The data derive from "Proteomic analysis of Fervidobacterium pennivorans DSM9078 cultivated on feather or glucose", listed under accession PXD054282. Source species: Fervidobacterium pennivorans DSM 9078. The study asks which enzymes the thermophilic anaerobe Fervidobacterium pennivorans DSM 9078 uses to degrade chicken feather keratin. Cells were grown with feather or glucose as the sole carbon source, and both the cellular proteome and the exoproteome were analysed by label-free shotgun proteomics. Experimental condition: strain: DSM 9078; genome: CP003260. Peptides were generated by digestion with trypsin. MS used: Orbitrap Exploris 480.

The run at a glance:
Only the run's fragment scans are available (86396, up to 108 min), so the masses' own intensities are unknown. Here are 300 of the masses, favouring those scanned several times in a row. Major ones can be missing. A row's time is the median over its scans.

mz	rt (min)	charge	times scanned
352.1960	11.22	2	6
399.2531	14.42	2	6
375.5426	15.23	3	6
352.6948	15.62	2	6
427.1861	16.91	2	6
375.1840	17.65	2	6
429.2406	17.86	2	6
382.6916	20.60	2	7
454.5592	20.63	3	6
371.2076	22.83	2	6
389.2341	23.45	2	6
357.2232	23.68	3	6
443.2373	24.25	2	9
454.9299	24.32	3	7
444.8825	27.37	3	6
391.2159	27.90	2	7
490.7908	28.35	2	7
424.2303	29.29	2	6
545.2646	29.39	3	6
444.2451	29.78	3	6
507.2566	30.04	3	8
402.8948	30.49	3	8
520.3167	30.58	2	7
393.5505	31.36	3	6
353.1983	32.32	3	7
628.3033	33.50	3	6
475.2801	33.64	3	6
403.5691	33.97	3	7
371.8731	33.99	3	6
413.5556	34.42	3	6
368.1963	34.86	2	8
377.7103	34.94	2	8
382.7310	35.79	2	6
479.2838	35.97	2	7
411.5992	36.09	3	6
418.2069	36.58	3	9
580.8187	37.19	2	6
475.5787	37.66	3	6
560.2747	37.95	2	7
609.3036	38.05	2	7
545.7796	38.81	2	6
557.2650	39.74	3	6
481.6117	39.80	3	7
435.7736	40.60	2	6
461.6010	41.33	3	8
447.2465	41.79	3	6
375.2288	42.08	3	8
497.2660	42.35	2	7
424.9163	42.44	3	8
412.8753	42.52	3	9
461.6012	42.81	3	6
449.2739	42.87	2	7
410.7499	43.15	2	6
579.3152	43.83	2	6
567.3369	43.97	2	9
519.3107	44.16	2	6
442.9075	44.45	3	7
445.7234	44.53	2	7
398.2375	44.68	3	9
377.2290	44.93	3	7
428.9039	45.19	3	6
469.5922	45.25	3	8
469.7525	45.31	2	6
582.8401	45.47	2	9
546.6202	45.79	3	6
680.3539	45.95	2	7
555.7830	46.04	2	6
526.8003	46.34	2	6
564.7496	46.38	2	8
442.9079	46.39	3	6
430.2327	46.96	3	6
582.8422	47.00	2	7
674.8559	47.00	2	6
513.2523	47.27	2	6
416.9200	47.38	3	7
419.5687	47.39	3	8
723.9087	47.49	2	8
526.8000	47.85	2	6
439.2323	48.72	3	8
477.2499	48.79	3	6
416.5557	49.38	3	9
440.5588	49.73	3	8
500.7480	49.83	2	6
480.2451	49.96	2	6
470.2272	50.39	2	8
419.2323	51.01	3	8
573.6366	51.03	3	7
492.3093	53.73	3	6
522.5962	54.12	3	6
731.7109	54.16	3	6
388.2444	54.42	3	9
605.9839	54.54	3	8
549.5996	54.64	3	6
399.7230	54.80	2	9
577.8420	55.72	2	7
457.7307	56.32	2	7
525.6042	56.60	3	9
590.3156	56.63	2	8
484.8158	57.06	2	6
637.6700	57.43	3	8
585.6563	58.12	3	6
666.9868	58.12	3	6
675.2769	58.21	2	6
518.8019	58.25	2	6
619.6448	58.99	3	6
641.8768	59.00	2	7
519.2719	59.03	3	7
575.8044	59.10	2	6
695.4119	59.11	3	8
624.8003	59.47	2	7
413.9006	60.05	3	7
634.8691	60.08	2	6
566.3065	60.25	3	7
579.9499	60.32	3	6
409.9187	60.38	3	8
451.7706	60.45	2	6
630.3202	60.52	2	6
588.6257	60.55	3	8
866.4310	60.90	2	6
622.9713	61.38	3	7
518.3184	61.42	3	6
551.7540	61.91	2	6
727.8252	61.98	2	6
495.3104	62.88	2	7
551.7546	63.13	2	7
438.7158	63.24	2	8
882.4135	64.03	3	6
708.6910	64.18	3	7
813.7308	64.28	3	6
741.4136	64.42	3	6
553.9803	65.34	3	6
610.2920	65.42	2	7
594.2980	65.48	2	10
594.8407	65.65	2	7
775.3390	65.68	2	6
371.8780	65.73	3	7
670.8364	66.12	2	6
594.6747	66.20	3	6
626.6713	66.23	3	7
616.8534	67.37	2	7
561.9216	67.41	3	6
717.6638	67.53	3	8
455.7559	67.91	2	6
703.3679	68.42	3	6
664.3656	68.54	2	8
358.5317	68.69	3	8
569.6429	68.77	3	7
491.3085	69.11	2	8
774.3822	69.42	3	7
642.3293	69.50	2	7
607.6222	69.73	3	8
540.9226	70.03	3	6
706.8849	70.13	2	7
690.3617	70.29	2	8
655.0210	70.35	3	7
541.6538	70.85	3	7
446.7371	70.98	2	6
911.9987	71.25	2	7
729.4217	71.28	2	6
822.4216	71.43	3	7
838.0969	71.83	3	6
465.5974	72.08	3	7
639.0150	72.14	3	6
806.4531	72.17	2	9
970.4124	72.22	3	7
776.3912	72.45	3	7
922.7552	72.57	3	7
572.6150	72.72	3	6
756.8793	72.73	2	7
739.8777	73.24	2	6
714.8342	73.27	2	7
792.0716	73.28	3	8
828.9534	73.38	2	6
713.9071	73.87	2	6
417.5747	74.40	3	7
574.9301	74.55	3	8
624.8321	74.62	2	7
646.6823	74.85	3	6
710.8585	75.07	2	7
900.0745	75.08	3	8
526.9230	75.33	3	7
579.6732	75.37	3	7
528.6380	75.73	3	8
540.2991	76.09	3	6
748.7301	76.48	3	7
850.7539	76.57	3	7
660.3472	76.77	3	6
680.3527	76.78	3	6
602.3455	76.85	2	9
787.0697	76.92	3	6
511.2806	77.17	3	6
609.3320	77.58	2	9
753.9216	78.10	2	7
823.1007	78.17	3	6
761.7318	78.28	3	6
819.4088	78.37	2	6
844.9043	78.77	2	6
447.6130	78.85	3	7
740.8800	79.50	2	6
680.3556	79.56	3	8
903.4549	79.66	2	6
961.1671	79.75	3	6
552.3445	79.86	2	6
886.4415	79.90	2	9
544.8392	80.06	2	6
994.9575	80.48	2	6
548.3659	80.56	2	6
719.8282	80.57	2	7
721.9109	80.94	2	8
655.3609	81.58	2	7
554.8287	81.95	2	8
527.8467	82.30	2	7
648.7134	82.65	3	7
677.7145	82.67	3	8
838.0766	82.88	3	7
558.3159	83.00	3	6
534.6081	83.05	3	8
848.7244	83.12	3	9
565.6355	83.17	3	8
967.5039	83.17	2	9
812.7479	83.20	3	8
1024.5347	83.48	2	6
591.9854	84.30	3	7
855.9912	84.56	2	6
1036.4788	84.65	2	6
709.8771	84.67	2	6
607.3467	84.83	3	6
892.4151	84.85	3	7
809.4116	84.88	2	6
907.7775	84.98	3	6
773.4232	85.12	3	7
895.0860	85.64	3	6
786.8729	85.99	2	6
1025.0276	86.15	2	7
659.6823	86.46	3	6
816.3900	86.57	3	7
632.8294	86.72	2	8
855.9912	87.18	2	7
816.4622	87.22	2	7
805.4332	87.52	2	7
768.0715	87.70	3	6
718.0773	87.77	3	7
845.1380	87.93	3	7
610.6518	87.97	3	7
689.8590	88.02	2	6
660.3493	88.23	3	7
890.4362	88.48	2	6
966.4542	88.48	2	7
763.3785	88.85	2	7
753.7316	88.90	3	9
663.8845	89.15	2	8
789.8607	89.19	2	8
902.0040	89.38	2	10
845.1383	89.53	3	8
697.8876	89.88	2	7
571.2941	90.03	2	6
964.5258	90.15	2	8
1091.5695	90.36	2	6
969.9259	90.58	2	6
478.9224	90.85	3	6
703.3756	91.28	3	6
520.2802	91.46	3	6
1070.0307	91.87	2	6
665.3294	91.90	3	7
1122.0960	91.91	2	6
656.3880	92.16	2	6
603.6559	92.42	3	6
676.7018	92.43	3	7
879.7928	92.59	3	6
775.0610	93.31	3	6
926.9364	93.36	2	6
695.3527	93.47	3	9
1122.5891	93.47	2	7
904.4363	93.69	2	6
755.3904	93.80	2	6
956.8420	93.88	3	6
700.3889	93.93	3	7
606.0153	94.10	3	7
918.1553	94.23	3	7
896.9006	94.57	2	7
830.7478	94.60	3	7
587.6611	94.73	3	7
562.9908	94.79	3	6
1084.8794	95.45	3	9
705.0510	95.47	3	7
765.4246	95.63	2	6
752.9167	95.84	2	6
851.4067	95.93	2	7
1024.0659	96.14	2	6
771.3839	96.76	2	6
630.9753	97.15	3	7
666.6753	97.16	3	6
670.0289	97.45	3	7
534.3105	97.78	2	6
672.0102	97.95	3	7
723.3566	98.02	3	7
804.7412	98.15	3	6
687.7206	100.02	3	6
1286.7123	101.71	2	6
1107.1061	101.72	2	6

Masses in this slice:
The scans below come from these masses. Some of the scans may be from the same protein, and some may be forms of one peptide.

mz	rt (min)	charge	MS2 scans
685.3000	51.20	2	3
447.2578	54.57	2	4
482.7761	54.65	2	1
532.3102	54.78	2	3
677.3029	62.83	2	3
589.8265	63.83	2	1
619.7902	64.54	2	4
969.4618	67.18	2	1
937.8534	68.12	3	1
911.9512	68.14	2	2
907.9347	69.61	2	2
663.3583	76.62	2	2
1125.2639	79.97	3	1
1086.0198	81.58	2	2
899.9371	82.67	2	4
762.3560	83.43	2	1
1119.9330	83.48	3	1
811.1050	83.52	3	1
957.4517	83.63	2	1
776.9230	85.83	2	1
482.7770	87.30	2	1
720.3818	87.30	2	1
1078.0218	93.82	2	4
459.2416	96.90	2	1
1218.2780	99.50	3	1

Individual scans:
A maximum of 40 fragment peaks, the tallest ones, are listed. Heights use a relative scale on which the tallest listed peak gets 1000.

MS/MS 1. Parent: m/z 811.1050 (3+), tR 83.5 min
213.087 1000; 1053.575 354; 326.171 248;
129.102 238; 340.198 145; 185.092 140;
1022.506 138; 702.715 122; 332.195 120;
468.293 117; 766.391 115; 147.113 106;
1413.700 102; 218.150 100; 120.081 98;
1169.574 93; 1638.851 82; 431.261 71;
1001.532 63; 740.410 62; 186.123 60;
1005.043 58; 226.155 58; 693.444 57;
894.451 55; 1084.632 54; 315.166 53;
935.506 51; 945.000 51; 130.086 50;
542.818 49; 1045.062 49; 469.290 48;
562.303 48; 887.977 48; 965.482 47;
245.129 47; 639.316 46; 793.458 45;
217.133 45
Matched peaks: 147.11 y1+; 218.15 y2+; 332.20 y3+; 431.26 y4+; 562.30 y5+; 766.39 y7+; 894.45 y8+; 965.48 y9+; 1022.51 y10+; 1169.57 y11+; 1413.70 y13+; 1638.85 y15+; 1005.04 y19++; 1053.58 y20++; 702.72 y20+++; 740.41 y21+++; 213.09 b2+; 326.17 b3+; 793.46 b8+; 935.51 b18++; 129.10 y1-H2O+; 130.09 y1-NH3+; 315.17 y3-NH3+; 1045.06 y20-NH3++; 185.09 a2+; 186.12 internal GK; 217.13 internal PF-CO; 226.16 internal KP; 245.13 internal PF; 340.20 internal PGGK; 468.29 internal PGGKK; 120.08 immonium F
Best match: PDLPGGKKPKPFFGAQGFMVNAK - confident, 99%

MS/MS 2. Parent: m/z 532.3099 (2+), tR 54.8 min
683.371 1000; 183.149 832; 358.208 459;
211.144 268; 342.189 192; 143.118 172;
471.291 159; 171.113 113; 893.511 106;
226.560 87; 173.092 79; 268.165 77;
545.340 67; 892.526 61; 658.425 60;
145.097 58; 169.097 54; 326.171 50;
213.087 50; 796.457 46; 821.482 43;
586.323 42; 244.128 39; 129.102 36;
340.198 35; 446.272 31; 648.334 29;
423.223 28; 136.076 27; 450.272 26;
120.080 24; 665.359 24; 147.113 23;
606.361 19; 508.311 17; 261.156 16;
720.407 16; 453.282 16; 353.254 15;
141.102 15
Matched peaks: 147.11 y1+; 261.16 y3+; 358.21 y4+; 471.29 y5+; 586.32 y6+; 683.37 y7+; 342.19 y7++; 796.46 y8+; 893.51 y9+; 171.11 b2+; 268.17 b3+; 129.10 y1-H2O+; 244.13 y3-NH3+; 340.20 y4-H2O+; 665.36 y7-H2O+; 143.12 a2+; 141.10 internal AP-CO; 169.10 internal AP; 183.15 internal PI-CO; 211.14 internal PI; 213.09 internal PD; 326.17 internal IPD; 423.22 internal PIPD
Best match: VAPIPDLPGGK - confident, 99%

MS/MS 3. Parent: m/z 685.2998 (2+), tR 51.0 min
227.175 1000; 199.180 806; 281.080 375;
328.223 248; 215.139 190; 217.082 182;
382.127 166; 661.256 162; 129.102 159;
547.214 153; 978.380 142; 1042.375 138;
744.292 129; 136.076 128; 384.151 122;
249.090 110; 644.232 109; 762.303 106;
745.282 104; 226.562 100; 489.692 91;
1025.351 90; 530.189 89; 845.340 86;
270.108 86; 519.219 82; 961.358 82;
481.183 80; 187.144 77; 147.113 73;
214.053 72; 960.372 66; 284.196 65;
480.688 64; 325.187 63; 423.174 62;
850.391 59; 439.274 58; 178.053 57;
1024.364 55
Matched peaks: 281.08 y2+; 382.13 y3+; 1042.38 y9+; 227.18 b2+; 328.22 b3+; 217.08 y2-CH4SO+; 978.38 y9-CH4SO+; 1024.36 y9-H2O+; 1025.35 y9-NH3+; 199.18 a2+; 187.14 internal LT-CO; 215.14 internal LT; 249.09 internal TM[Oxidation]; 270.11 internal PGD; 384.15 internal PGDN; 547.21 internal PGDNY; 661.26 internal PGDNYN; 136.08 immonium Y
Best match: ILTPGDNYNTM[Oxidation]D - tentative, 55%; something unlisted - tentative, 45%

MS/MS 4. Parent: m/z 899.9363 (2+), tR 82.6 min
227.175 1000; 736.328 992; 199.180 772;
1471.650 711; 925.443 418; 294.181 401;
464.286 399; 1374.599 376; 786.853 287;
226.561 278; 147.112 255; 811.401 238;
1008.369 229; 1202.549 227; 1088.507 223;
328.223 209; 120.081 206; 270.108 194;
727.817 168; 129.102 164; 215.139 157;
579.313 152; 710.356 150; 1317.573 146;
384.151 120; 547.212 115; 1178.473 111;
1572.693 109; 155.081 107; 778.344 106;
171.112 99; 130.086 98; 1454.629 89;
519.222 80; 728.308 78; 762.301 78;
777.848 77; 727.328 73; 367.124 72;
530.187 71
Matched peaks: 147.11 y1+; 294.18 y2+; 464.29 y4+; 579.31 y5+; 710.36 y6+; 811.40 y7+; 925.44 y8+; 1088.51 y9+; 1202.55 y10+; 1317.57 y11+; 1374.60 y12+; 1471.65 y13+; 736.33 y13++; 1572.69 y14+; 786.85 y14++; 227.18 b2+; 328.22 b3+; 129.10 y1-H2O+; 130.09 y1-NH3+; 1454.63 y13-NH3+; 727.33 y13-H2O++; 727.82 y13-NH3++; 777.85 y14-H2O++; 778.34 y14-NH3++; 199.18 a2+; 155.08 internal PG; 171.11 internal GL; 215.14 internal LT; 270.11 internal PGD; 384.15 internal PGDN; 547.21 internal PGDNY; 120.08 immonium F
Best match: ILTPGDNYNTMDGLFK - confident, 99%

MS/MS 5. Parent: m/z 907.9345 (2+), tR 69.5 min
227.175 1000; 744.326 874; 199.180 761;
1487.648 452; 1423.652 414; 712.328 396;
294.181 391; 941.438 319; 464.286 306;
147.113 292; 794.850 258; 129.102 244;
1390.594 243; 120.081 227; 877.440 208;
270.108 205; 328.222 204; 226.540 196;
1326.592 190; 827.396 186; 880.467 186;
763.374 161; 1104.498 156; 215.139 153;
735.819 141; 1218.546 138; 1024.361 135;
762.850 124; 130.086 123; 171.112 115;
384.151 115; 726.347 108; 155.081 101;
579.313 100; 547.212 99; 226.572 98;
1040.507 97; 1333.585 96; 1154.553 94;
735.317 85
Relative to scan 4, the neutral mass is about 16.00 Da heavier. The peaks in common include that scan's b2+, b3+, y1+, y2+, y4+ and y5+. Moved by the same mass: that scan's y6+ to 726.35, y7+ to 827.40, y8+ to 941.44, y9+ to 1104.50, y10+ to 1218.55.
Matched peaks: 147.11 y1+; 294.18 y2+; 464.29 y4+; 579.31 y5+; 726.35 y6+; 827.40 y7+; 941.44 y8+; 1104.50 y9+; 1218.55 y10+; 1390.59 y12+; 1487.65 y13+; 744.33 y13++; 794.85 y14++; 227.18 b2+; 328.22 b3+; 129.10 y1-H2O+; 130.09 y1-NH3+; 877.44 y8-CH4SO+; 1040.51 y9-CH4SO+; 1154.55 y10-CH4SO+; 1326.59 y12-CH4SO+; 1423.65 y13-CH4SO+; 712.33 y13-CH4SO++; 735.32 y13-H2O++; 735.82 y13-NH3++; 762.85 y14-CH4SO++; 199.18 a2+; 155.08 internal PG; 171.11 internal GL; 215.14 internal LT; 270.11 internal PGD; 384.15 internal PGDN; 547.21 internal PGDNY; 120.08 immonium F
Best match: ILTPGDNYNTM[Oxidation]DGLFK - confident, 99%

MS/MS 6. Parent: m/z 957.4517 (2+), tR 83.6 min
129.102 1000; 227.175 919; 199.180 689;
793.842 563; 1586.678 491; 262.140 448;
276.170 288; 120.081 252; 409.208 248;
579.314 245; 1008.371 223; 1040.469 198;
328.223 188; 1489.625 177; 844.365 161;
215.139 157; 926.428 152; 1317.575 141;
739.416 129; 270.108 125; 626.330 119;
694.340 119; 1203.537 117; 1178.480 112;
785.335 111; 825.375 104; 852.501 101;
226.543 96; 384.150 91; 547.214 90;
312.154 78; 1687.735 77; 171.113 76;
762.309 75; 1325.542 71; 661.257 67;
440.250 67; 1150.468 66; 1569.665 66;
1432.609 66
Relative to scan 4, this peptide measures about 115.03 Da heavier. Recurring here: scan 4's b2+ and b3+. Moved by the same mass: scan 4's y1+ to 262.14 (y2+ here), y2+ to 409.21 (y3+ here), y4+ to 579.31 (y5+ here), y5+ to 694.34 (y6+ here), y6+ to 825.38 (y7+ here).
Matched peaks: 262.14 y2+; 409.21 y3+; 579.31 y5+; 694.34 y6+; 825.38 y7+; 926.43 y8+; 1040.47 y9+; 1203.54 y10+; 1317.58 y11+; 1432.61 y12+; 1489.63 y13+; 1586.68 y14+; 793.84 y14++; 1687.74 y15+; 844.37 y15++; 227.18 b2+; 328.22 b3+; 1569.67 y14-NH3+; 785.34 y14-NH3++; 199.18 a2+; 171.11 internal GL; 215.14 internal LT; 270.11 internal PGD; 276.17 internal FK; 384.15 internal PGDN; 547.21 internal PGDNY; 661.26 internal PGDNYN; 120.08 immonium F
Best match: ILTPGDNYNTMDGLFKD - confident, 99%

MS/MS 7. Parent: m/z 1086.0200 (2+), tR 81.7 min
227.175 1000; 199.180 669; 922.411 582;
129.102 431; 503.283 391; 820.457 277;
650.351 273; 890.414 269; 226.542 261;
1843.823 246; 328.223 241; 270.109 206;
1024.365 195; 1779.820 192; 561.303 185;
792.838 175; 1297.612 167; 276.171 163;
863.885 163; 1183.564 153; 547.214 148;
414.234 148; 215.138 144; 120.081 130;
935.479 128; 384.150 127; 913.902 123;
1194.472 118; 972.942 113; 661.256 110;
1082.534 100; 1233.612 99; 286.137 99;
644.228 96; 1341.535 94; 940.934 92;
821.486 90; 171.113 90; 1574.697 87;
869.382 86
Compared with scan 5, the neutral mass is about 356.17 Da heavier. Shared peaks include scan 5's b2+ and b3+. Moved by the same mass: that scan's y1+ to 503.28 (y5+ here), y2+ to 650.35 (y6+ here), y4+ to 820.46 (y8+ here), y5+ to 935.48 (y9+ here), y7+ to 1183.56 (y11+ here).
Matched peaks: 503.28 y5+; 650.35 y6+; 820.46 y8+; 935.48 y9+; 1183.56 y11+; 1297.61 y12+; 1843.82 y17+; 922.41 y17++; 972.94 y18++; 227.18 b2+; 328.22 b3+; 1233.61 y12-CH4SO+; 913.90 y17-NH3++; 940.93 y18-CH4SO++; 1779.82 b16-NH3+; 890.41 b16-NH3++; 199.18 a2+; 171.11 internal GL; 215.14 internal LT; 270.11 internal PGD; 276.17 internal FK; 286.14 internal DGL; 384.15 internal PGDN; 414.23 internal KDGL; 547.21 internal PGDNY; 661.26 internal PGDNYN; 120.08 immonium F
Best match: ILTPGDNYNTM[Oxidation]DGLFKDGLA - confident, 99%

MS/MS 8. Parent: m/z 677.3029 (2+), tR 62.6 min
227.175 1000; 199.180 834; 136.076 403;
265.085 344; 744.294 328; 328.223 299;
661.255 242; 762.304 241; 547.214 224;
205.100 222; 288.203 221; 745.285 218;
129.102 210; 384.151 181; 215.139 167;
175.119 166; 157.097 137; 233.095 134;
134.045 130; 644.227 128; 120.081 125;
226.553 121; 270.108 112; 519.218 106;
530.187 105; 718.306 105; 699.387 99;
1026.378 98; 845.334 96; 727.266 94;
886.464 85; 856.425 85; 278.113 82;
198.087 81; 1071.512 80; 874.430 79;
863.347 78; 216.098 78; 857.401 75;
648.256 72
Relative to scan 4, this peptide measures about 445.27 Da lighter. Shared peaks include that scan's b2+ and b3+. Shifted by that mass: that scan's y5+ to 134.05 (y1+ here), y6+ to 265.09 (y2+ here), y13+ to 1026.38 (y9+ here).
Matched peaks: 134.05 y1+; 265.09 y2+; 1026.38 y9+; 227.18 b2+; 328.22 b3+; 874.43 b8+; 856.43 b8-H2O+; 857.40 b8-NH3+; 1071.51 b10-H2O+; 199.18 a2+; 198.09 internal NT-H2O; 205.10 internal TM-CO; 215.14 internal LT; 216.10 internal NT; 233.10 internal TM; 270.11 internal PGD; 278.11 internal NY; 384.15 internal PGDN; 547.21 internal PGDNY; 661.26 internal PGDNYN; 136.08 immonium Y
Best match: ILTPGDNYNTMD - fairly confident, 85%; something unlisted - doubtful, 15%

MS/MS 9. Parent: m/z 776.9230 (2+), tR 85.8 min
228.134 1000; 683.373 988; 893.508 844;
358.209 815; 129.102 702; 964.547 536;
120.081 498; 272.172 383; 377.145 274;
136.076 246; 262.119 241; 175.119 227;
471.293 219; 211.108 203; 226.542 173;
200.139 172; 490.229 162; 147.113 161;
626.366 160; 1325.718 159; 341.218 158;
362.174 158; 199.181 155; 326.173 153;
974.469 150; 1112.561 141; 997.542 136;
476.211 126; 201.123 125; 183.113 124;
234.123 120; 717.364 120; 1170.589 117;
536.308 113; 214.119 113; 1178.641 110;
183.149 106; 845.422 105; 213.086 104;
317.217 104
Compared with scan 2, the neutral mass is about 489.23 Da heavier. Shared peaks include scan 2's y1+, y4+, y5+, y7+ and y9+.
Matched peaks: 147.11 y1+; 358.21 y4+; 471.29 y5+; 683.37 y7+; 893.51 y9+; 964.55 y10+; 1178.64 y12+; 1325.72 y13+; 228.13 b2+; 490.23 b4+; 129.10 y1-H2O+; 211.11 b2-NH3+; 200.14 a2+; 213.09 internal PD; 234.12 internal NF-CO; 262.12 internal NF; 326.17 internal IPD; 362.17 internal FDV; 377.15 internal NFD; 476.21 internal NFDV; 536.31 internal PIPDL; 120.08 immonium F
Best match: INFDVAPIPDLPGGK - confident, 99%

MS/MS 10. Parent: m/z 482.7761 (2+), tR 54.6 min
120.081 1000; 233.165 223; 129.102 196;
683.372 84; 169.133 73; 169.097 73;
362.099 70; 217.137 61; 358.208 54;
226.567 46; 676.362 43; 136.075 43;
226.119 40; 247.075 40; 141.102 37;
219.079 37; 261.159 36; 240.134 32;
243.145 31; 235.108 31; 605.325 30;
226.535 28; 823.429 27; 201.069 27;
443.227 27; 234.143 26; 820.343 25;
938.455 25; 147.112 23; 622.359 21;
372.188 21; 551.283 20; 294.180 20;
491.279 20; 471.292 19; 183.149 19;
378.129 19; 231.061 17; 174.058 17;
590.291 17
Compared with scan 2, the neutral mass is about 99.07 Da lighter. Recurring here: that scan's y1+, y4+, y5+ and y7+. Moved by the same mass: scan 2's b3+ to 169.10 (b2+ here).
Matched peaks: 147.11 y1+; 358.21 y4+; 471.29 y5+; 683.37 y7+; 169.10 b2+; 129.10 y1-H2O+; 243.15 y3-H2O+; 141.10 a2+
Best match: APIPDLPGGK - fairly confident, 90%

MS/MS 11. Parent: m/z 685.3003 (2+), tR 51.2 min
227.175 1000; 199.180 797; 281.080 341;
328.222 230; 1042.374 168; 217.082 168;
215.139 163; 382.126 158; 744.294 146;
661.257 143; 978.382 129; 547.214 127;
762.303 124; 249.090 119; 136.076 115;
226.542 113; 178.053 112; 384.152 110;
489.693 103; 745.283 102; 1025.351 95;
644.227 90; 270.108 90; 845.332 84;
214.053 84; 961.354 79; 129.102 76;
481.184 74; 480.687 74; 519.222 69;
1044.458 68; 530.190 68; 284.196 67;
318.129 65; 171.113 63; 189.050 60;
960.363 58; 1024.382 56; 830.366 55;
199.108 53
Against scan 8, this peptide measures about 15.99 Da heavier. Recurring here: that scan's b2+ and b3+. Shifted by that mass: scan 8's y2+ to 281.08, y9+ to 1042.37.
Matched peaks: 281.08 y2+; 382.13 y3+; 1042.37 y9+; 227.18 b2+; 328.22 b3+; 217.08 y2-CH4SO+; 318.13 y3-CH4SO+; 978.38 y9-CH4SO+; 1025.35 y9-NH3+; 199.18 a2+; 171.11 internal TP-CO; 199.11 internal TP; 215.14 internal LT; 249.09 internal TM[Oxidation]; 270.11 internal PGD; 384.15 internal PGDN; 547.21 internal PGDNY; 661.26 internal PGDNYN; 136.08 immonium Y
Best match: ILTPGDNYNTM[Oxidation]D - tentative, 60%; something unlisted - tentative, 40%

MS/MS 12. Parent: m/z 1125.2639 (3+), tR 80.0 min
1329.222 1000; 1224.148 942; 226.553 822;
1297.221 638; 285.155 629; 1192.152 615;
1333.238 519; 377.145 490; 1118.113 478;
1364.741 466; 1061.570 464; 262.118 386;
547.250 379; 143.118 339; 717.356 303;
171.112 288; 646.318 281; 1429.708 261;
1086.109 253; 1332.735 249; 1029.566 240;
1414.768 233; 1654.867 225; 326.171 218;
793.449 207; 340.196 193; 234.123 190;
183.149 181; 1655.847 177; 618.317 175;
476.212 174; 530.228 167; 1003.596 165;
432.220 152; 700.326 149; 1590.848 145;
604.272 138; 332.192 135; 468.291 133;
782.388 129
Matched peaks: 332.19 y3+; 782.39 y7+; 1429.71 y13+; 1654.87 y15+; 1061.57 y20++; 1118.11 y21++; 1224.15 y23++; 1329.22 y25++; 1364.74 y26++; 171.11 b2+; 285.16 b3+; 432.22 b4+; 547.25 b5+; 646.32 b6+; 717.36 b7+; 1590.85 y15-CH4SO+; 1029.57 y20-CH4SO++; 1192.15 y23-CH4SO++; 1297.22 y25-CH4SO++; 1332.74 y26-CH4SO++; 530.23 b5-NH3+; 700.33 b7-NH3+; 1086.11 b21-H2O++; 143.12 a2+; 234.12 internal NF-CO; 262.12 internal NF; 326.17 internal IPD; 340.20 internal PGGK; 377.15 internal NFD; 468.29 internal PGGKK; 476.21 internal NFDV; 1333.24 y26-CH4SO++ 13C
Best match: GINFDVAPIPDLPGGKKPKPFFGAQGFM[Oxidation]VNAK - fairly confident, 90%

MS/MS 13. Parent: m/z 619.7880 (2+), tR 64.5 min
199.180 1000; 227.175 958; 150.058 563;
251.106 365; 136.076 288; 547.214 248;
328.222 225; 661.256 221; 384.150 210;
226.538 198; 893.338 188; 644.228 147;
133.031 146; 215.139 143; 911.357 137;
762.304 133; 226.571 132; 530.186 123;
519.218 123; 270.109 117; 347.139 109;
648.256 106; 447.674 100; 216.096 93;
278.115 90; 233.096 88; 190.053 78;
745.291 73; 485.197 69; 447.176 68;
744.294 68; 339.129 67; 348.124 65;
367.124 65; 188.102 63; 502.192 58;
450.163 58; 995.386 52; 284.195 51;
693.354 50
Compared with scan 8, this peptide measures about 115.03 Da lighter. The peaks in common include that scan's b2+ and b3+. Shifted by that mass: scan 8's y2+ to 150.06 (y1+ here), y9+ to 911.36 (y8+ here).
Matched peaks: 150.06 y1+; 251.11 y2+; 911.36 y8+; 227.18 b2+; 328.22 b3+; 233.10 y2-H2O+; 347.14 y3-H2O+; 348.12 y3-NH3+; 893.34 y8-H2O+; 693.35 b7-H2O+; 199.18 a2+; 188.10 internal NT-CO; 215.14 internal LT; 216.10 internal NT; 270.11 internal PGD; 278.12 internal NY; 384.15 internal PGDN; 450.16 internal GDNY; 547.21 internal PGDNY; 661.26 internal PGDNYN; 136.08 immonium Y
Best match: ILTPGDNYNTM - leaning, 65%; something unlisted - doubtful, 35%

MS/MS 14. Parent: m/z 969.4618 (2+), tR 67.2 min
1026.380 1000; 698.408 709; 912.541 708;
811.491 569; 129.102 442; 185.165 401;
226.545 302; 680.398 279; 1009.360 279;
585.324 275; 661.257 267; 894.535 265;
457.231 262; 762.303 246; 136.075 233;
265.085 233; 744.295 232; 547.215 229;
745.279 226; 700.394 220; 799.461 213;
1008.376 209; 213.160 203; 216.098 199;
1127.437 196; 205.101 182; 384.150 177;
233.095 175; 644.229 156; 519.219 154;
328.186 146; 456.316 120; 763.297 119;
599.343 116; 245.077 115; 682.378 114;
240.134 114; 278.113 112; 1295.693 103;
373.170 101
Compared with scan 8, the neutral mass is about 584.32 Da heavier. Recurring here: scan 8's y2+ and y9+. Shifted by that mass: that scan's b2+ to 811.49 (b7+ here), b3+ to 912.54 (b8+ here).
Matched peaks: 265.09 y2+; 1026.38 y9+; 1127.44 y10+; 213.16 b2+; 328.19 b3+; 457.23 b4+; 585.32 b5+; 698.41 b6+; 811.49 b7+; 912.54 b8+; 1295.69 b12+; 1008.38 y9-H2O+; 1009.36 y9-NH3+; 680.40 b6-H2O+; 894.54 b8-H2O+; 185.17 a2+; 205.10 internal TM-CO; 216.10 internal NT; 233.10 internal TM; 245.08 internal DE; 278.11 internal NY; 373.17 internal DEK; 384.15 internal PGDN; 456.32 internal KILT; 547.22 internal PGDNY; 661.26 internal PGDNYN; 136.08 immonium Y
Best match: LVDEKILTPGDNYNTMD - confident, 99%

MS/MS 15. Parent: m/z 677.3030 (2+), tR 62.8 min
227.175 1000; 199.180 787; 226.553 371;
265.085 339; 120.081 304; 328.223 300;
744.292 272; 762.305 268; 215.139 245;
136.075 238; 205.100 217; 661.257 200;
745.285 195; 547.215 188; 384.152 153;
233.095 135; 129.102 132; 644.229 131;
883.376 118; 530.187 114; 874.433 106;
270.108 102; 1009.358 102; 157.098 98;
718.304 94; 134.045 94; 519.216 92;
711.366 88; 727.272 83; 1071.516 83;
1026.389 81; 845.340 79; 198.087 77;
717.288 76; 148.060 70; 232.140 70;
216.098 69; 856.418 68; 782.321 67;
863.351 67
Same precursor as scan 8 and at about the same time. Shared peaks include scan 8's b2+, b3+, b8+, y1+, y2+ and y9+.
Matched peaks: 134.05 y1+; 265.09 y2+; 1026.39 y9+; 227.18 b2+; 328.22 b3+; 711.37 b7+; 874.43 b8+; 1009.36 y9-NH3+; 856.42 b8-H2O+; 1071.52 b10-H2O+; 199.18 a2+; 198.09 internal NT-H2O; 205.10 internal TM-CO; 215.14 internal LT; 216.10 internal NT; 233.10 internal TM; 270.11 internal PGD; 384.15 internal PGDN; 547.22 internal PGDNY; 661.26 internal PGDNYN; 136.08 immonium Y
Best match: ILTPGDNYNTMD - confident, 99%

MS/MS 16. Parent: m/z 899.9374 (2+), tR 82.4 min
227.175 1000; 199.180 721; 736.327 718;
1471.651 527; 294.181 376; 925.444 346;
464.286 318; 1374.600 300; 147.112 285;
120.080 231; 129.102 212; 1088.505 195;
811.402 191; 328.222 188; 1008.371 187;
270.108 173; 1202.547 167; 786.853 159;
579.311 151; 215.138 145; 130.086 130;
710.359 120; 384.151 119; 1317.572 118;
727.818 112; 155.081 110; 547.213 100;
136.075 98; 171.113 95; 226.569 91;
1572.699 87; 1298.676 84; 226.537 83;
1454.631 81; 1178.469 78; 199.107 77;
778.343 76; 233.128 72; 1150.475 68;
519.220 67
The same precursor as scan 4 and at about the same time. The peaks in common include scan 4's y9+, y10+, y11+, y12+, y13+, y13++, y14+ and y14++.
Matched peaks: 147.11 y1+; 294.18 y2+; 464.29 y4+; 579.31 y5+; 710.36 y6+; 811.40 y7+; 925.44 y8+; 1088.51 y9+; 1202.55 y10+; 1317.57 y11+; 1374.60 y12+; 1471.65 y13+; 736.33 y13++; 1572.70 y14+; 786.85 y14++; 227.18 b2+; 328.22 b3+; 129.10 y1-H2O+; 130.09 y1-NH3+; 1454.63 y13-NH3+; 727.82 y13-NH3++; 778.34 y14-NH3++; 199.18 a2+; 155.08 internal PG; 171.11 internal GL; 199.11 internal TP; 215.14 internal LT; 270.11 internal PGD; 384.15 internal PGDN; 547.21 internal PGDNY; 120.08 immonium F; 136.08 immonium Y
Best match: ILTPGDNYNTMDGLFK - confident, 99%

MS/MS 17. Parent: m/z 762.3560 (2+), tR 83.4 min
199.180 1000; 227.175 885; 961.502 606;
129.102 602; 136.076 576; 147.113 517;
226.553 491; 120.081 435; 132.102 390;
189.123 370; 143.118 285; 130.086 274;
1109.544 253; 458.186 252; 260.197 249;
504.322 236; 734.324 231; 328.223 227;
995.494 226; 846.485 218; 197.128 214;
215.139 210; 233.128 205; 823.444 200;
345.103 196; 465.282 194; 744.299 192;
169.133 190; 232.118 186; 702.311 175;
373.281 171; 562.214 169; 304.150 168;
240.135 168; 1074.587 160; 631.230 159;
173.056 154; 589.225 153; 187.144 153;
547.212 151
Relative to scan 15, the neutral mass is about 170.11 Da heavier. The peaks in common include scan 15's b2+ and b3+. Moved by the same mass: scan 15's y1+ to 304.15 (y3+ here).
Matched peaks: 132.10 y1+; 189.12 y2+; 304.15 y3+; 227.18 b2+; 328.22 b3+; 199.18 a2+; 547.21 internal PGDNY; 136.08 immonium Y
Best match: ILTPGDNYNTMDGL - leaning, 75%; something unlisted - doubtful, 25%

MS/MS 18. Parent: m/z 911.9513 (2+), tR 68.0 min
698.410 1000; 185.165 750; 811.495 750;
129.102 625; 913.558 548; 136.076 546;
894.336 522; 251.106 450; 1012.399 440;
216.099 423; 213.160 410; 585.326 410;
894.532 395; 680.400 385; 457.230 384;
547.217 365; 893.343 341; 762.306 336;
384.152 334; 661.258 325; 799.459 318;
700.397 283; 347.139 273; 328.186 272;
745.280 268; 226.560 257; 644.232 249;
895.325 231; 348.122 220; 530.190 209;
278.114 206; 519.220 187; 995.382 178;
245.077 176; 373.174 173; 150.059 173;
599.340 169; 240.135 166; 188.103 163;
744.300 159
Against scan 14, this peptide measures about 115.02 Da lighter. Shared peaks include that scan's b2+, b3+, b4+, b5+, b6+ and b7+. Moved by the same mass: that scan's y2+ to 150.06 (y1+ here), y10+ to 1012.40 (y9+ here).
Matched peaks: 150.06 y1+; 251.11 y2+; 1012.40 y9+; 213.16 b2+; 328.19 b3+; 457.23 b4+; 585.33 b5+; 698.41 b6+; 811.50 b7+; 347.14 y3-H2O+; 348.12 y3-NH3+; 893.34 y8-H2O+; 894.34 y8-NH3+; 995.38 y9-NH3+; 680.40 b6-H2O+; 894.53 b8-H2O+; 185.17 a2+; 188.10 internal NT-CO; 216.10 internal NT; 245.08 internal DE; 278.11 internal NY; 373.17 internal DEK; 384.15 internal PGDN; 547.22 internal PGDNY; 661.26 internal PGDNYN; 136.08 immonium Y
Best match: LVDEKILTPGDNYNTM - confident, 99%

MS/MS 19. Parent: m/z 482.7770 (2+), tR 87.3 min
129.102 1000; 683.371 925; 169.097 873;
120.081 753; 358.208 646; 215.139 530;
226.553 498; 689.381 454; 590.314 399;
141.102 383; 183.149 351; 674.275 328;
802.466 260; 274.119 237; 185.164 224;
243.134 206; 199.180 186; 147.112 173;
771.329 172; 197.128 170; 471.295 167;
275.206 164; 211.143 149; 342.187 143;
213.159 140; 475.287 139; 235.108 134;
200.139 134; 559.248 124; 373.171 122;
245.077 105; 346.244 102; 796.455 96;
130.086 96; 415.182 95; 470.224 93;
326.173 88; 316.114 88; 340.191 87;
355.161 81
Same precursor as scan 10, but 33 min later. Recurring here: that scan's b2+, y1+, y4+, y5+ and y7+.
Matched peaks: 147.11 y1+; 358.21 y4+; 471.30 y5+; 683.37 y7+; 342.19 y7++; 796.46 y8+; 169.10 b2+; 129.10 y1-H2O+; 130.09 y1-NH3+; 141.10 a2+; 326.17 internal IPD
Best match: APIPDLPGGK - confident, 99%

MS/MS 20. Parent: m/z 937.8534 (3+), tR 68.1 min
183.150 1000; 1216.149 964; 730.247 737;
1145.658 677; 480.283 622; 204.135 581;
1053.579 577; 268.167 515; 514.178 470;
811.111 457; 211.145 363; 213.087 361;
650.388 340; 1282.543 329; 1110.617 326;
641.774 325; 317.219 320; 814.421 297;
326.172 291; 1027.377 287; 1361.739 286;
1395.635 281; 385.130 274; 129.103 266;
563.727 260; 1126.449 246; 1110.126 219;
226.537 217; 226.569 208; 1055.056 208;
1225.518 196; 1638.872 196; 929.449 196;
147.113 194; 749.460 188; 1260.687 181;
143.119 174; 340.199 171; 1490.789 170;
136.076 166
Compared with scan 1, this peptide measures about 380.25 Da heavier. The peaks in common include scan 1's y1+, y15+ and y20++.
Matched peaks: 147.11 y1+; 1638.87 y15+; 1053.58 y20++; 1110.13 y21++; 1216.15 y23++; 268.17 b3+; 129.10 y1-H2O+; 143.12 a2+; 326.17 internal IPD; 340.20 internal PGGK
Best match: VAPIPDLPGGKKPKPFFGAQGFMVNAK - tentative, 60%; something unlisted - tentative, 40%

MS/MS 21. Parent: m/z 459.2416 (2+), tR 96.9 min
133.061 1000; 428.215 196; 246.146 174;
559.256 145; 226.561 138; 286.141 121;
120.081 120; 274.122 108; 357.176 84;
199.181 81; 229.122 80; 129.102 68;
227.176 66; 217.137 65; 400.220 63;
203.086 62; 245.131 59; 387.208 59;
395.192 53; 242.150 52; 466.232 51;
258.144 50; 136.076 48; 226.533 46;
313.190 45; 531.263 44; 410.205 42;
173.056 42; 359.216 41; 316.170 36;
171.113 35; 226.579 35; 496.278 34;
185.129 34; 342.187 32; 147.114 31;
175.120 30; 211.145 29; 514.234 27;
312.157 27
Matched peaks: 133.06 y1+; 246.15 y2+; 173.06 b2+; 286.14 b3+; 357.18 b4+; 428.22 b5+; 559.26 b6+; 229.12 y2-NH3+; 410.21 b5-H2O+; 258.14 a3+; 400.22 a5+; 531.26 a6+; 171.11 internal GL; 185.13 internal LA; 199.18 internal IL-CO; 203.09 internal AM; 217.14 internal MI-CO; 227.18 internal IL; 242.15 internal GLA; 245.13 internal MI; 274.12 internal AAM; 313.19 internal GLAA; 316.17 internal AMI; 387.21 internal LAAM
Best match: DGLAAMILN - tentative, 50%; DGLAAMIIN - tentative, 50%

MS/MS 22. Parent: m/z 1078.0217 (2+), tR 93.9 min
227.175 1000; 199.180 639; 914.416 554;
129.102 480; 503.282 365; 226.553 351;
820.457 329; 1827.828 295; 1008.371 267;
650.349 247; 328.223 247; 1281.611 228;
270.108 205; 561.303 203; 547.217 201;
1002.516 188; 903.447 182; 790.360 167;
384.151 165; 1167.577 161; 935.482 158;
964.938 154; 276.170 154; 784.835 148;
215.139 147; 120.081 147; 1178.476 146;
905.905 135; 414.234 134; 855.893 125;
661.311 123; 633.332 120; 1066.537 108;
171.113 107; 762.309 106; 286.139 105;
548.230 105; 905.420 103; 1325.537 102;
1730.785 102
Relative to scan 7, this peptide measures about 16.00 Da lighter. The peaks in common include that scan's b2+, b3+, y5+, y6+, y8+ and y9+. Shifted by that mass, divided by the ion's charge: that scan's y11+ to 1167.58, y12+ to 1281.61, y17+ to 1827.83, y17++ to 914.42, y18++ to 964.94.
Matched peaks: 503.28 y5+; 650.35 y6+; 820.46 y8+; 935.48 y9+; 1167.58 y11+; 1281.61 y12+; 1730.79 y16+; 1827.83 y17+; 914.42 y17++; 964.94 y18++; 227.18 b2+; 328.22 b3+; 905.91 y17-NH3++; 199.18 a2+; 171.11 internal GL; 215.14 internal LT; 270.11 internal PGD; 276.17 internal FK; 286.14 internal DGL; 384.15 internal PGDN; 414.23 internal KDGL; 547.22 internal PGDNY; 120.08 immonium F
Best match: ILTPGDNYNTMDGLFKDGLA - confident, 99%

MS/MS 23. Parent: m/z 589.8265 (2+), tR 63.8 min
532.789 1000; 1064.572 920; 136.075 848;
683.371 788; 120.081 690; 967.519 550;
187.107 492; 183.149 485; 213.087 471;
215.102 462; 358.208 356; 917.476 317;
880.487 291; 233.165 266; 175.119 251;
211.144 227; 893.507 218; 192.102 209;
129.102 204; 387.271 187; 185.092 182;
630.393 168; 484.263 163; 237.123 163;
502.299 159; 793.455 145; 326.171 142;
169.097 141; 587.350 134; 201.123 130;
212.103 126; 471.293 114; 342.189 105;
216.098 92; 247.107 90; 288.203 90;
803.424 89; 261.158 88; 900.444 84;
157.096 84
Against scan 2, the neutral mass is about 115.03 Da heavier. Recurring here: that scan's y3+, y4+, y5+, y7+, y7++ and y9+.
Matched peaks: 261.16 y3+; 358.21 y4+; 471.29 y5+; 683.37 y7+; 342.19 y7++; 893.51 y9+; 215.10 b2+; 129.10 y1-H2O+; 803.42 b8-H2O+; 187.11 a2+; 212.10 internal PGG; 326.17 internal IPD
Best match: DVAPIPDLPGGK - confident, 99%

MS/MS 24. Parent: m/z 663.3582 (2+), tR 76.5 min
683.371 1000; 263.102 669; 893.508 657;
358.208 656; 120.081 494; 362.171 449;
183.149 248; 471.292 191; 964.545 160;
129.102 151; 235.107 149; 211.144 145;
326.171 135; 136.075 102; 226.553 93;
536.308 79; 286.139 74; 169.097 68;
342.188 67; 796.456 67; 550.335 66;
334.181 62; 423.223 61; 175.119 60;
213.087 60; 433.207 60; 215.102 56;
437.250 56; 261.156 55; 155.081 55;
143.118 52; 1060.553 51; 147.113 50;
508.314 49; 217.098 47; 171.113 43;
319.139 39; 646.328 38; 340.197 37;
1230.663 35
Against scan 23, this peptide measures about 147.06 Da heavier. The peaks in common include scan 23's y3+, y4+, y5+, y7+, y7++ and y9+. Moved by the same mass: scan 23's b2+ to 362.17 (b3+ here).
Matched peaks: 147.11 y1+; 261.16 y3+; 358.21 y4+; 471.29 y5+; 683.37 y7+; 342.19 y7++; 796.46 y8+; 893.51 y9+; 964.55 y10+; 263.10 b2+; 362.17 b3+; 433.21 b4+; 129.10 y1-H2O+; 340.20 y4-H2O+; 235.11 a2+; 143.12 internal VA-CO; 155.08 internal PG; 169.10 internal AP; 171.11 internal VA; 183.15 internal PI-CO; 211.14 internal PI; 213.09 internal PD; 215.10 internal DV; 286.14 internal DVA; 326.17 internal IPD; 423.22 internal PIPD; 536.31 internal PIPDL; 120.08 immonium F
Best match: FDVAPIPDLPGGK - confident, 99%

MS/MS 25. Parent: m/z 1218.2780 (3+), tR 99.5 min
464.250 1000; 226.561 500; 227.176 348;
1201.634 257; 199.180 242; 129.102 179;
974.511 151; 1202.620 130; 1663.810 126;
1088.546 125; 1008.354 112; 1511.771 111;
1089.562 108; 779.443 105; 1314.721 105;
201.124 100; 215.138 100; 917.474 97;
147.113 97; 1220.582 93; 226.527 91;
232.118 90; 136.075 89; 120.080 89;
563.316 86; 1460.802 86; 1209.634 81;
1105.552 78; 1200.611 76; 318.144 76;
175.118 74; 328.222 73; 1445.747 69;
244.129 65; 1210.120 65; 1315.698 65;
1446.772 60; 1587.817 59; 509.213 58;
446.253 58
Matched peaks: 147.11 y1+; 464.25 y4+; 563.32 y5+; 917.47 y8+; 974.51 y9+; 1088.55 y10+; 1201.63 y11+; 1314.72 y12+; 1445.75 y13+; 1587.82 y15+; 227.18 b2+; 328.22 b3+; 129.10 y1-H2O+; 1663.81 b32-NH3++; 199.18 a2+; 215.14 internal LT; 244.13 internal KD; 318.14 internal PGY; 120.08 immonium F; 136.08 immonium Y
Best match: ILTPGDNYNTMDGLFKDGLAAMILNGPWAVPGYK - tentative, 45%; ILTPGDNYNTMDGLFKDGLAAMIINGPWAVPGYK - tentative, 45%

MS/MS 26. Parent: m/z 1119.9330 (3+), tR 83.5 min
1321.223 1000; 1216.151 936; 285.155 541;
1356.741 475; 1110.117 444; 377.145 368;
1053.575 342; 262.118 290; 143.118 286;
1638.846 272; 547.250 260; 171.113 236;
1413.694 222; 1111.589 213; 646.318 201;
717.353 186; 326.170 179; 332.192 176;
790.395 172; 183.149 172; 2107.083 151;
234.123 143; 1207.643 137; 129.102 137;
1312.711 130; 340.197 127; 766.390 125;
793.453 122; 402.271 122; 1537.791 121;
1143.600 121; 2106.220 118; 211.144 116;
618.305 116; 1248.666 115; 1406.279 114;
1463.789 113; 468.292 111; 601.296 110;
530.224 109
Relative to scan 12, the neutral mass is about 15.99 Da lighter. Shared peaks include scan 12's b2+, b3+, b5+, b6+, b7+ and y3+. Shifted by that mass, divided by the ion's charge: that scan's y7+ to 766.39, y13+ to 1413.69, y15+ to 1638.85, y20++ to 1053.58, y21++ to 1110.12.
Matched peaks: 332.19 y3+; 766.39 y7+; 1413.69 y13+; 1638.85 y15+; 1053.58 y20++; 1110.12 y21++; 1216.15 y23++; 1321.22 y25++; 1356.74 y26++; 1406.28 y27++; 1463.79 y28++; 171.11 b2+; 285.16 b3+; 547.25 b5+; 646.32 b6+; 717.35 b7+; 129.10 y1-H2O+; 1207.64 y23-NH3++; 1312.71 y25-NH3++; 530.22 b5-NH3+; 143.12 a2+; 183.15 internal PI-CO; 211.14 internal PI; 234.12 internal NF-CO; 262.12 internal NF; 326.17 internal IPD; 340.20 internal PGGK; 377.15 internal NFD; 468.29 internal PGGKK
Best match: GINFDVAPIPDLPGGKKPKPFFGAQGFMVNAK - fairly confident, 90%

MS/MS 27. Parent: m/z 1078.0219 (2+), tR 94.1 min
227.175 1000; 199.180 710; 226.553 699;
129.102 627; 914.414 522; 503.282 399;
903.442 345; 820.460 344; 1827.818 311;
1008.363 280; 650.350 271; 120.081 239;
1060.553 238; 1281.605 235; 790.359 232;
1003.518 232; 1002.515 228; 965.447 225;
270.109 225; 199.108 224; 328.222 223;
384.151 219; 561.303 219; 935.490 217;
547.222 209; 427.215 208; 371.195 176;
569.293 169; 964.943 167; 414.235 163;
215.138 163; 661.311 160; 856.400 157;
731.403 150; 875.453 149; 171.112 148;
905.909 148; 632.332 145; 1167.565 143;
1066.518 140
Same precursor as scan 22 and at about the same time. The peaks in common include scan 22's y6+, y8+, y9+, y11+, y12+, y17+, y17++ and y18++.
Matched peaks: 503.28 y5+; 650.35 y6+; 820.46 y8+; 935.49 y9+; 1066.52 y10+; 1167.57 y11+; 1281.61 y12+; 1827.82 y17+; 914.41 y17++; 964.94 y18++; 227.18 b2+; 328.22 b3+; 632.33 y6-H2O+; 905.91 y17-NH3++; 199.18 a2+; 171.11 internal GL; 199.11 internal TP; 215.14 internal LT; 270.11 internal PGD; 384.15 internal PGDN; 414.24 internal KDGL; 120.08 immonium F; 965.45 y18++ 13C
Best match: ILTPGDNYNTMDGLFKDGLA - fairly confident, 90%

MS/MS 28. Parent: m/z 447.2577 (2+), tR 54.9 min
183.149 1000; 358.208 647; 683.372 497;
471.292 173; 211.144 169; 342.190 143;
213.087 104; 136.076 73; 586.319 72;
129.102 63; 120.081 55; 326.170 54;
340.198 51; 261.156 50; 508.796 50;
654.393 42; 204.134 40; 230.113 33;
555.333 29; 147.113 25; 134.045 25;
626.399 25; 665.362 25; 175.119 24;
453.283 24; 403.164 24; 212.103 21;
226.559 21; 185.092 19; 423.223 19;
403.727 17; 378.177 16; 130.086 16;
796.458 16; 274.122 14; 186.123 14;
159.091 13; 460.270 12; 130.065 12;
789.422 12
Compared with scan 10, this peptide measures about 71.04 Da lighter. Shared peaks include that scan's y1+, y4+, y5+ and y7+.
Matched peaks: 147.11 y1+; 204.13 y2+; 261.16 y3+; 358.21 y4+; 471.29 y5+; 586.32 y6+; 683.37 y7+; 342.19 y7++; 796.46 y8+; 211.14 b2+; 423.22 b4+; 129.10 y1-H2O+; 130.09 y1-NH3+; 186.12 y2-H2O+; 340.20 y4-H2O+; 665.36 y7-H2O+; 183.15 a2+; 185.09 internal PD-CO; 212.10 internal PGG; 213.09 internal PD; 326.17 internal IPD
Best match: PIPDLPGGK - confident, 99%

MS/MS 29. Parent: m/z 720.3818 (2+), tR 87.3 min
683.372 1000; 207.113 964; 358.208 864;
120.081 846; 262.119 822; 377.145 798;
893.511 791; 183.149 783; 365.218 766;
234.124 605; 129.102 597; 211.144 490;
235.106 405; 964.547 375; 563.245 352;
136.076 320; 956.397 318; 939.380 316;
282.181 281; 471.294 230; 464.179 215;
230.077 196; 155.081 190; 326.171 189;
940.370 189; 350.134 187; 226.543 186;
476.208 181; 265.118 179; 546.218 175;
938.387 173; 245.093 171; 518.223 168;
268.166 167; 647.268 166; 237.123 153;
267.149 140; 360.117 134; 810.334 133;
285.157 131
Compared with scan 9, this peptide measures about 113.08 Da lighter. The peaks in common include scan 9's y4+, y5+, y7+, y9+ and y10+. Moved by the same mass: that scan's b4+ to 377.15 (b3+ here).
Matched peaks: 358.21 y4+; 471.29 y5+; 683.37 y7+; 893.51 y9+; 964.55 y10+; 262.12 b2+; 377.15 b3+; 129.10 y1-H2O+; 245.09 b2-NH3+; 360.12 b3-NH3+; 234.12 a2+; 155.08 internal PG; 183.15 internal PI-CO; 211.14 internal PI; 268.17 internal VAP; 282.18 internal API; 326.17 internal IPD; 120.08 immonium F
Best match: NFDVAPIPDLPGGK - confident, 99%

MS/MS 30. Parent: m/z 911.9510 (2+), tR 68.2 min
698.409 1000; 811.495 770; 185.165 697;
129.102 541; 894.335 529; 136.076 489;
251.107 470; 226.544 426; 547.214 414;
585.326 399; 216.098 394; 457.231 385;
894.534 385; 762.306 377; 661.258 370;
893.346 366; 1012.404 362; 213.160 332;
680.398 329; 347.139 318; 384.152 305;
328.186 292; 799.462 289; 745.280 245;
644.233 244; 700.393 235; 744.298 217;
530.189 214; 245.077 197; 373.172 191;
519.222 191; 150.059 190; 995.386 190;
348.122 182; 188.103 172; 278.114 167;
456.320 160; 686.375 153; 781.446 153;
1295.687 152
Same precursor as scan 18 and at about the same time. The peaks in common include that scan's b3+, b4+, b5+, b6+, b7+, y1+, y2+ and y9+.
Matched peaks: 150.06 y1+; 251.11 y2+; 1012.40 y9+; 213.16 b2+; 328.19 b3+; 457.23 b4+; 585.33 b5+; 698.41 b6+; 811.50 b7+; 1295.69 b12+; 347.14 y3-H2O+; 348.12 y3-NH3+; 893.35 y8-H2O+; 894.34 y8-NH3+; 995.39 y9-NH3+; 680.40 b6-H2O+; 894.53 b8-H2O+; 185.17 a2+; 188.10 internal NT-CO; 216.10 internal NT; 245.08 internal DE; 278.11 internal NY; 373.17 internal DEK; 384.15 internal PGDN; 456.32 internal KILT; 547.21 internal PGDNY; 661.26 internal PGDNYN; 136.08 immonium Y
Best match: LVDEKILTPGDNYNTM - confident, 99%

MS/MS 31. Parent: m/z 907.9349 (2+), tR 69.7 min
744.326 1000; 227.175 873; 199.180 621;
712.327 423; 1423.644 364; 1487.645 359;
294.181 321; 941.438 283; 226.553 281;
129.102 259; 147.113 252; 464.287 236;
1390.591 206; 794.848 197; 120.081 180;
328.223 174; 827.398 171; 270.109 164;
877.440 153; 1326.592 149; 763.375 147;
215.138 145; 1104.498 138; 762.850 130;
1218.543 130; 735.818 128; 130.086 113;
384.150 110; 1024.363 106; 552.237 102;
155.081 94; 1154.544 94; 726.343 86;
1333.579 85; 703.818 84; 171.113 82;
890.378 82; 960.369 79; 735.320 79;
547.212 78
Same precursor as scan 5 and at about the same time. Recurring here: that scan's y7+, y8+, y9+, y10+, y12+, y13+, y13++ and y14++.
Matched peaks: 147.11 y1+; 294.18 y2+; 464.29 y4+; 726.34 y6+; 827.40 y7+; 941.44 y8+; 1104.50 y9+; 1218.54 y10+; 1333.58 y11+; 1390.59 y12+; 1487.65 y13+; 744.33 y13++; 794.85 y14++; 227.18 b2+; 328.22 b3+; 129.10 y1-H2O+; 130.09 y1-NH3+; 877.44 y8-CH4SO+; 1154.54 y10-CH4SO+; 1326.59 y12-CH4SO+; 1423.64 y13-CH4SO+; 712.33 y13-CH4SO++; 735.32 y13-H2O++; 735.82 y13-NH3++; 762.85 y14-CH4SO++; 199.18 a2+; 155.08 internal PG; 171.11 internal GL; 215.14 internal LT; 270.11 internal PGD; 384.15 internal PGDN; 547.21 internal PGDNY; 120.08 immonium F
Best match: ILTPGDNYNTM[Oxidation]DGLFK - confident, 99%

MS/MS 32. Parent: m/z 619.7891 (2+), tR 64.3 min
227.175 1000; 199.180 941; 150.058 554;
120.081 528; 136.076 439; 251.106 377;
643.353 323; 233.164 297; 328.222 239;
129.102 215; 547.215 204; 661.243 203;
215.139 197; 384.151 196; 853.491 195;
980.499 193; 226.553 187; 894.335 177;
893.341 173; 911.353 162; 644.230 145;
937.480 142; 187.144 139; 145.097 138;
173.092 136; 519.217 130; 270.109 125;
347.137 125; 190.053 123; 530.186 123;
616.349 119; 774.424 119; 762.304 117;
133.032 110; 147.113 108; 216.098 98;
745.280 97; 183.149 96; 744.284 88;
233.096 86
Compared with scan 8, this peptide measures about 115.03 Da lighter. Shared peaks include that scan's b2+ and b3+. Shifted by that mass: scan 8's y2+ to 150.06 (y1+ here), y9+ to 911.35 (y8+ here).
Matched peaks: 150.06 y1+; 251.11 y2+; 911.35 y8+; 227.18 b2+; 328.22 b3+; 233.10 y2-H2O+; 347.14 y3-H2O+; 893.34 y8-H2O+; 894.34 y8-NH3+; 199.18 a2+; 187.14 internal LT-CO; 215.14 internal LT; 216.10 internal NT; 270.11 internal PGD; 384.15 internal PGDN; 547.22 internal PGDNY; 136.08 immonium Y
Best match: ILTPGDNYNTM - leaning, 75%; something unlisted - doubtful, 25%

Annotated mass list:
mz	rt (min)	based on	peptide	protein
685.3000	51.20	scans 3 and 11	ILTPGDNYNTM[Oxidation]D (uncertain)	Maltose-binding periplasmic protein (H9UC51), if the peptide is right
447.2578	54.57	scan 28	PIPDLPGGK	Maltose-binding periplasmic protein (H9UC51)
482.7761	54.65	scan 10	APIPDLPGGK	Maltose-binding periplasmic protein (H9UC51)
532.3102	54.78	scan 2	VAPIPDLPGGK	Maltose-binding periplasmic protein (H9UC51)
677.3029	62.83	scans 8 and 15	ILTPGDNYNTMD	Maltose-binding periplasmic protein (H9UC51)
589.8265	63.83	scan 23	DVAPIPDLPGGK	Maltose-binding periplasmic protein (H9UC51)
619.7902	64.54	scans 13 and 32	ILTPGDNYNTM (uncertain)	Maltose-binding periplasmic protein (H9UC51), if the peptide is right
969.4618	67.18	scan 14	LVDEKILTPGDNYNTMD	Maltose-binding periplasmic protein (H9UC51)
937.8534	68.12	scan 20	VAPIPDLPGGKKPKPFFGAQGFMVNAK (uncertain)	Maltose-binding periplasmic protein (H9UC51), if the peptide is right
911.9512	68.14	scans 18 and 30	LVDEKILTPGDNYNTM	Maltose-binding periplasmic protein (H9UC51)
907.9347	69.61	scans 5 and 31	ILTPGDNYNTM[Oxidation]DGLFK	Maltose-binding periplasmic protein (H9UC51)
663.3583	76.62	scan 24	FDVAPIPDLPGGK	Maltose-binding periplasmic protein (H9UC51)
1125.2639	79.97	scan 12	GINFDVAPIPDLPGGKKPKPFFGAQGFM[Oxidation]VNAK	Maltose-binding periplasmic protein (H9UC51)
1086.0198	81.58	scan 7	ILTPGDNYNTM[Oxidation]DGLFKDGLA	Maltose-binding periplasmic protein (H9UC51)
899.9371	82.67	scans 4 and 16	ILTPGDNYNTMDGLFK	Maltose-binding periplasmic protein (H9UC51)
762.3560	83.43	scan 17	ILTPGDNYNTMDGL (uncertain)	Maltose-binding periplasmic protein (H9UC51), if the peptide is right
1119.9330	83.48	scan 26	GINFDVAPIPDLPGGKKPKPFFGAQGFMVNAK	Maltose-binding periplasmic protein (H9UC51)
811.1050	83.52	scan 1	PDLPGGKKPKPFFGAQGFMVNAK	Maltose-binding periplasmic protein (H9UC51)
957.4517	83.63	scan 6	ILTPGDNYNTMDGLFKD	Maltose-binding periplasmic protein (H9UC51)
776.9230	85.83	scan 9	INFDVAPIPDLPGGK	Maltose-binding periplasmic protein (H9UC51)
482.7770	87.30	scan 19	APIPDLPGGK	Maltose-binding periplasmic protein (H9UC51)
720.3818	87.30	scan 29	NFDVAPIPDLPGGK	Maltose-binding periplasmic protein (H9UC51)
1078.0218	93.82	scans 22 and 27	ILTPGDNYNTMDGLFKDGLA	Maltose-binding periplasmic protein (H9UC51)
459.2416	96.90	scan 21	DGLAAMILN (I or L uncertain)	Maltose-binding periplasmic protein (H9UC51)
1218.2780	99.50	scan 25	ILTPGDNYNTMDGLFKDGLAAMILNGPWAVPGYK (I or L uncertain)	Maltose-binding periplasmic protein (H9UC51)

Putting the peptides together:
- Scans 1, 2, 4, 5, 6, 7, 8, 9, 10, 12, 14, 15, 16, 18, 19, 21, 22, 23, 24, 25, 26, 27, 28, 29, 30 and 31: 17 peptides of Maltose-binding periplasmic protein (Ferpe_0984, H9UC51). These scans cover residues 218-256 and 259-290 of its 395 residues. Scans 3, 11, 13, 17, 20 and 32 may belong here too.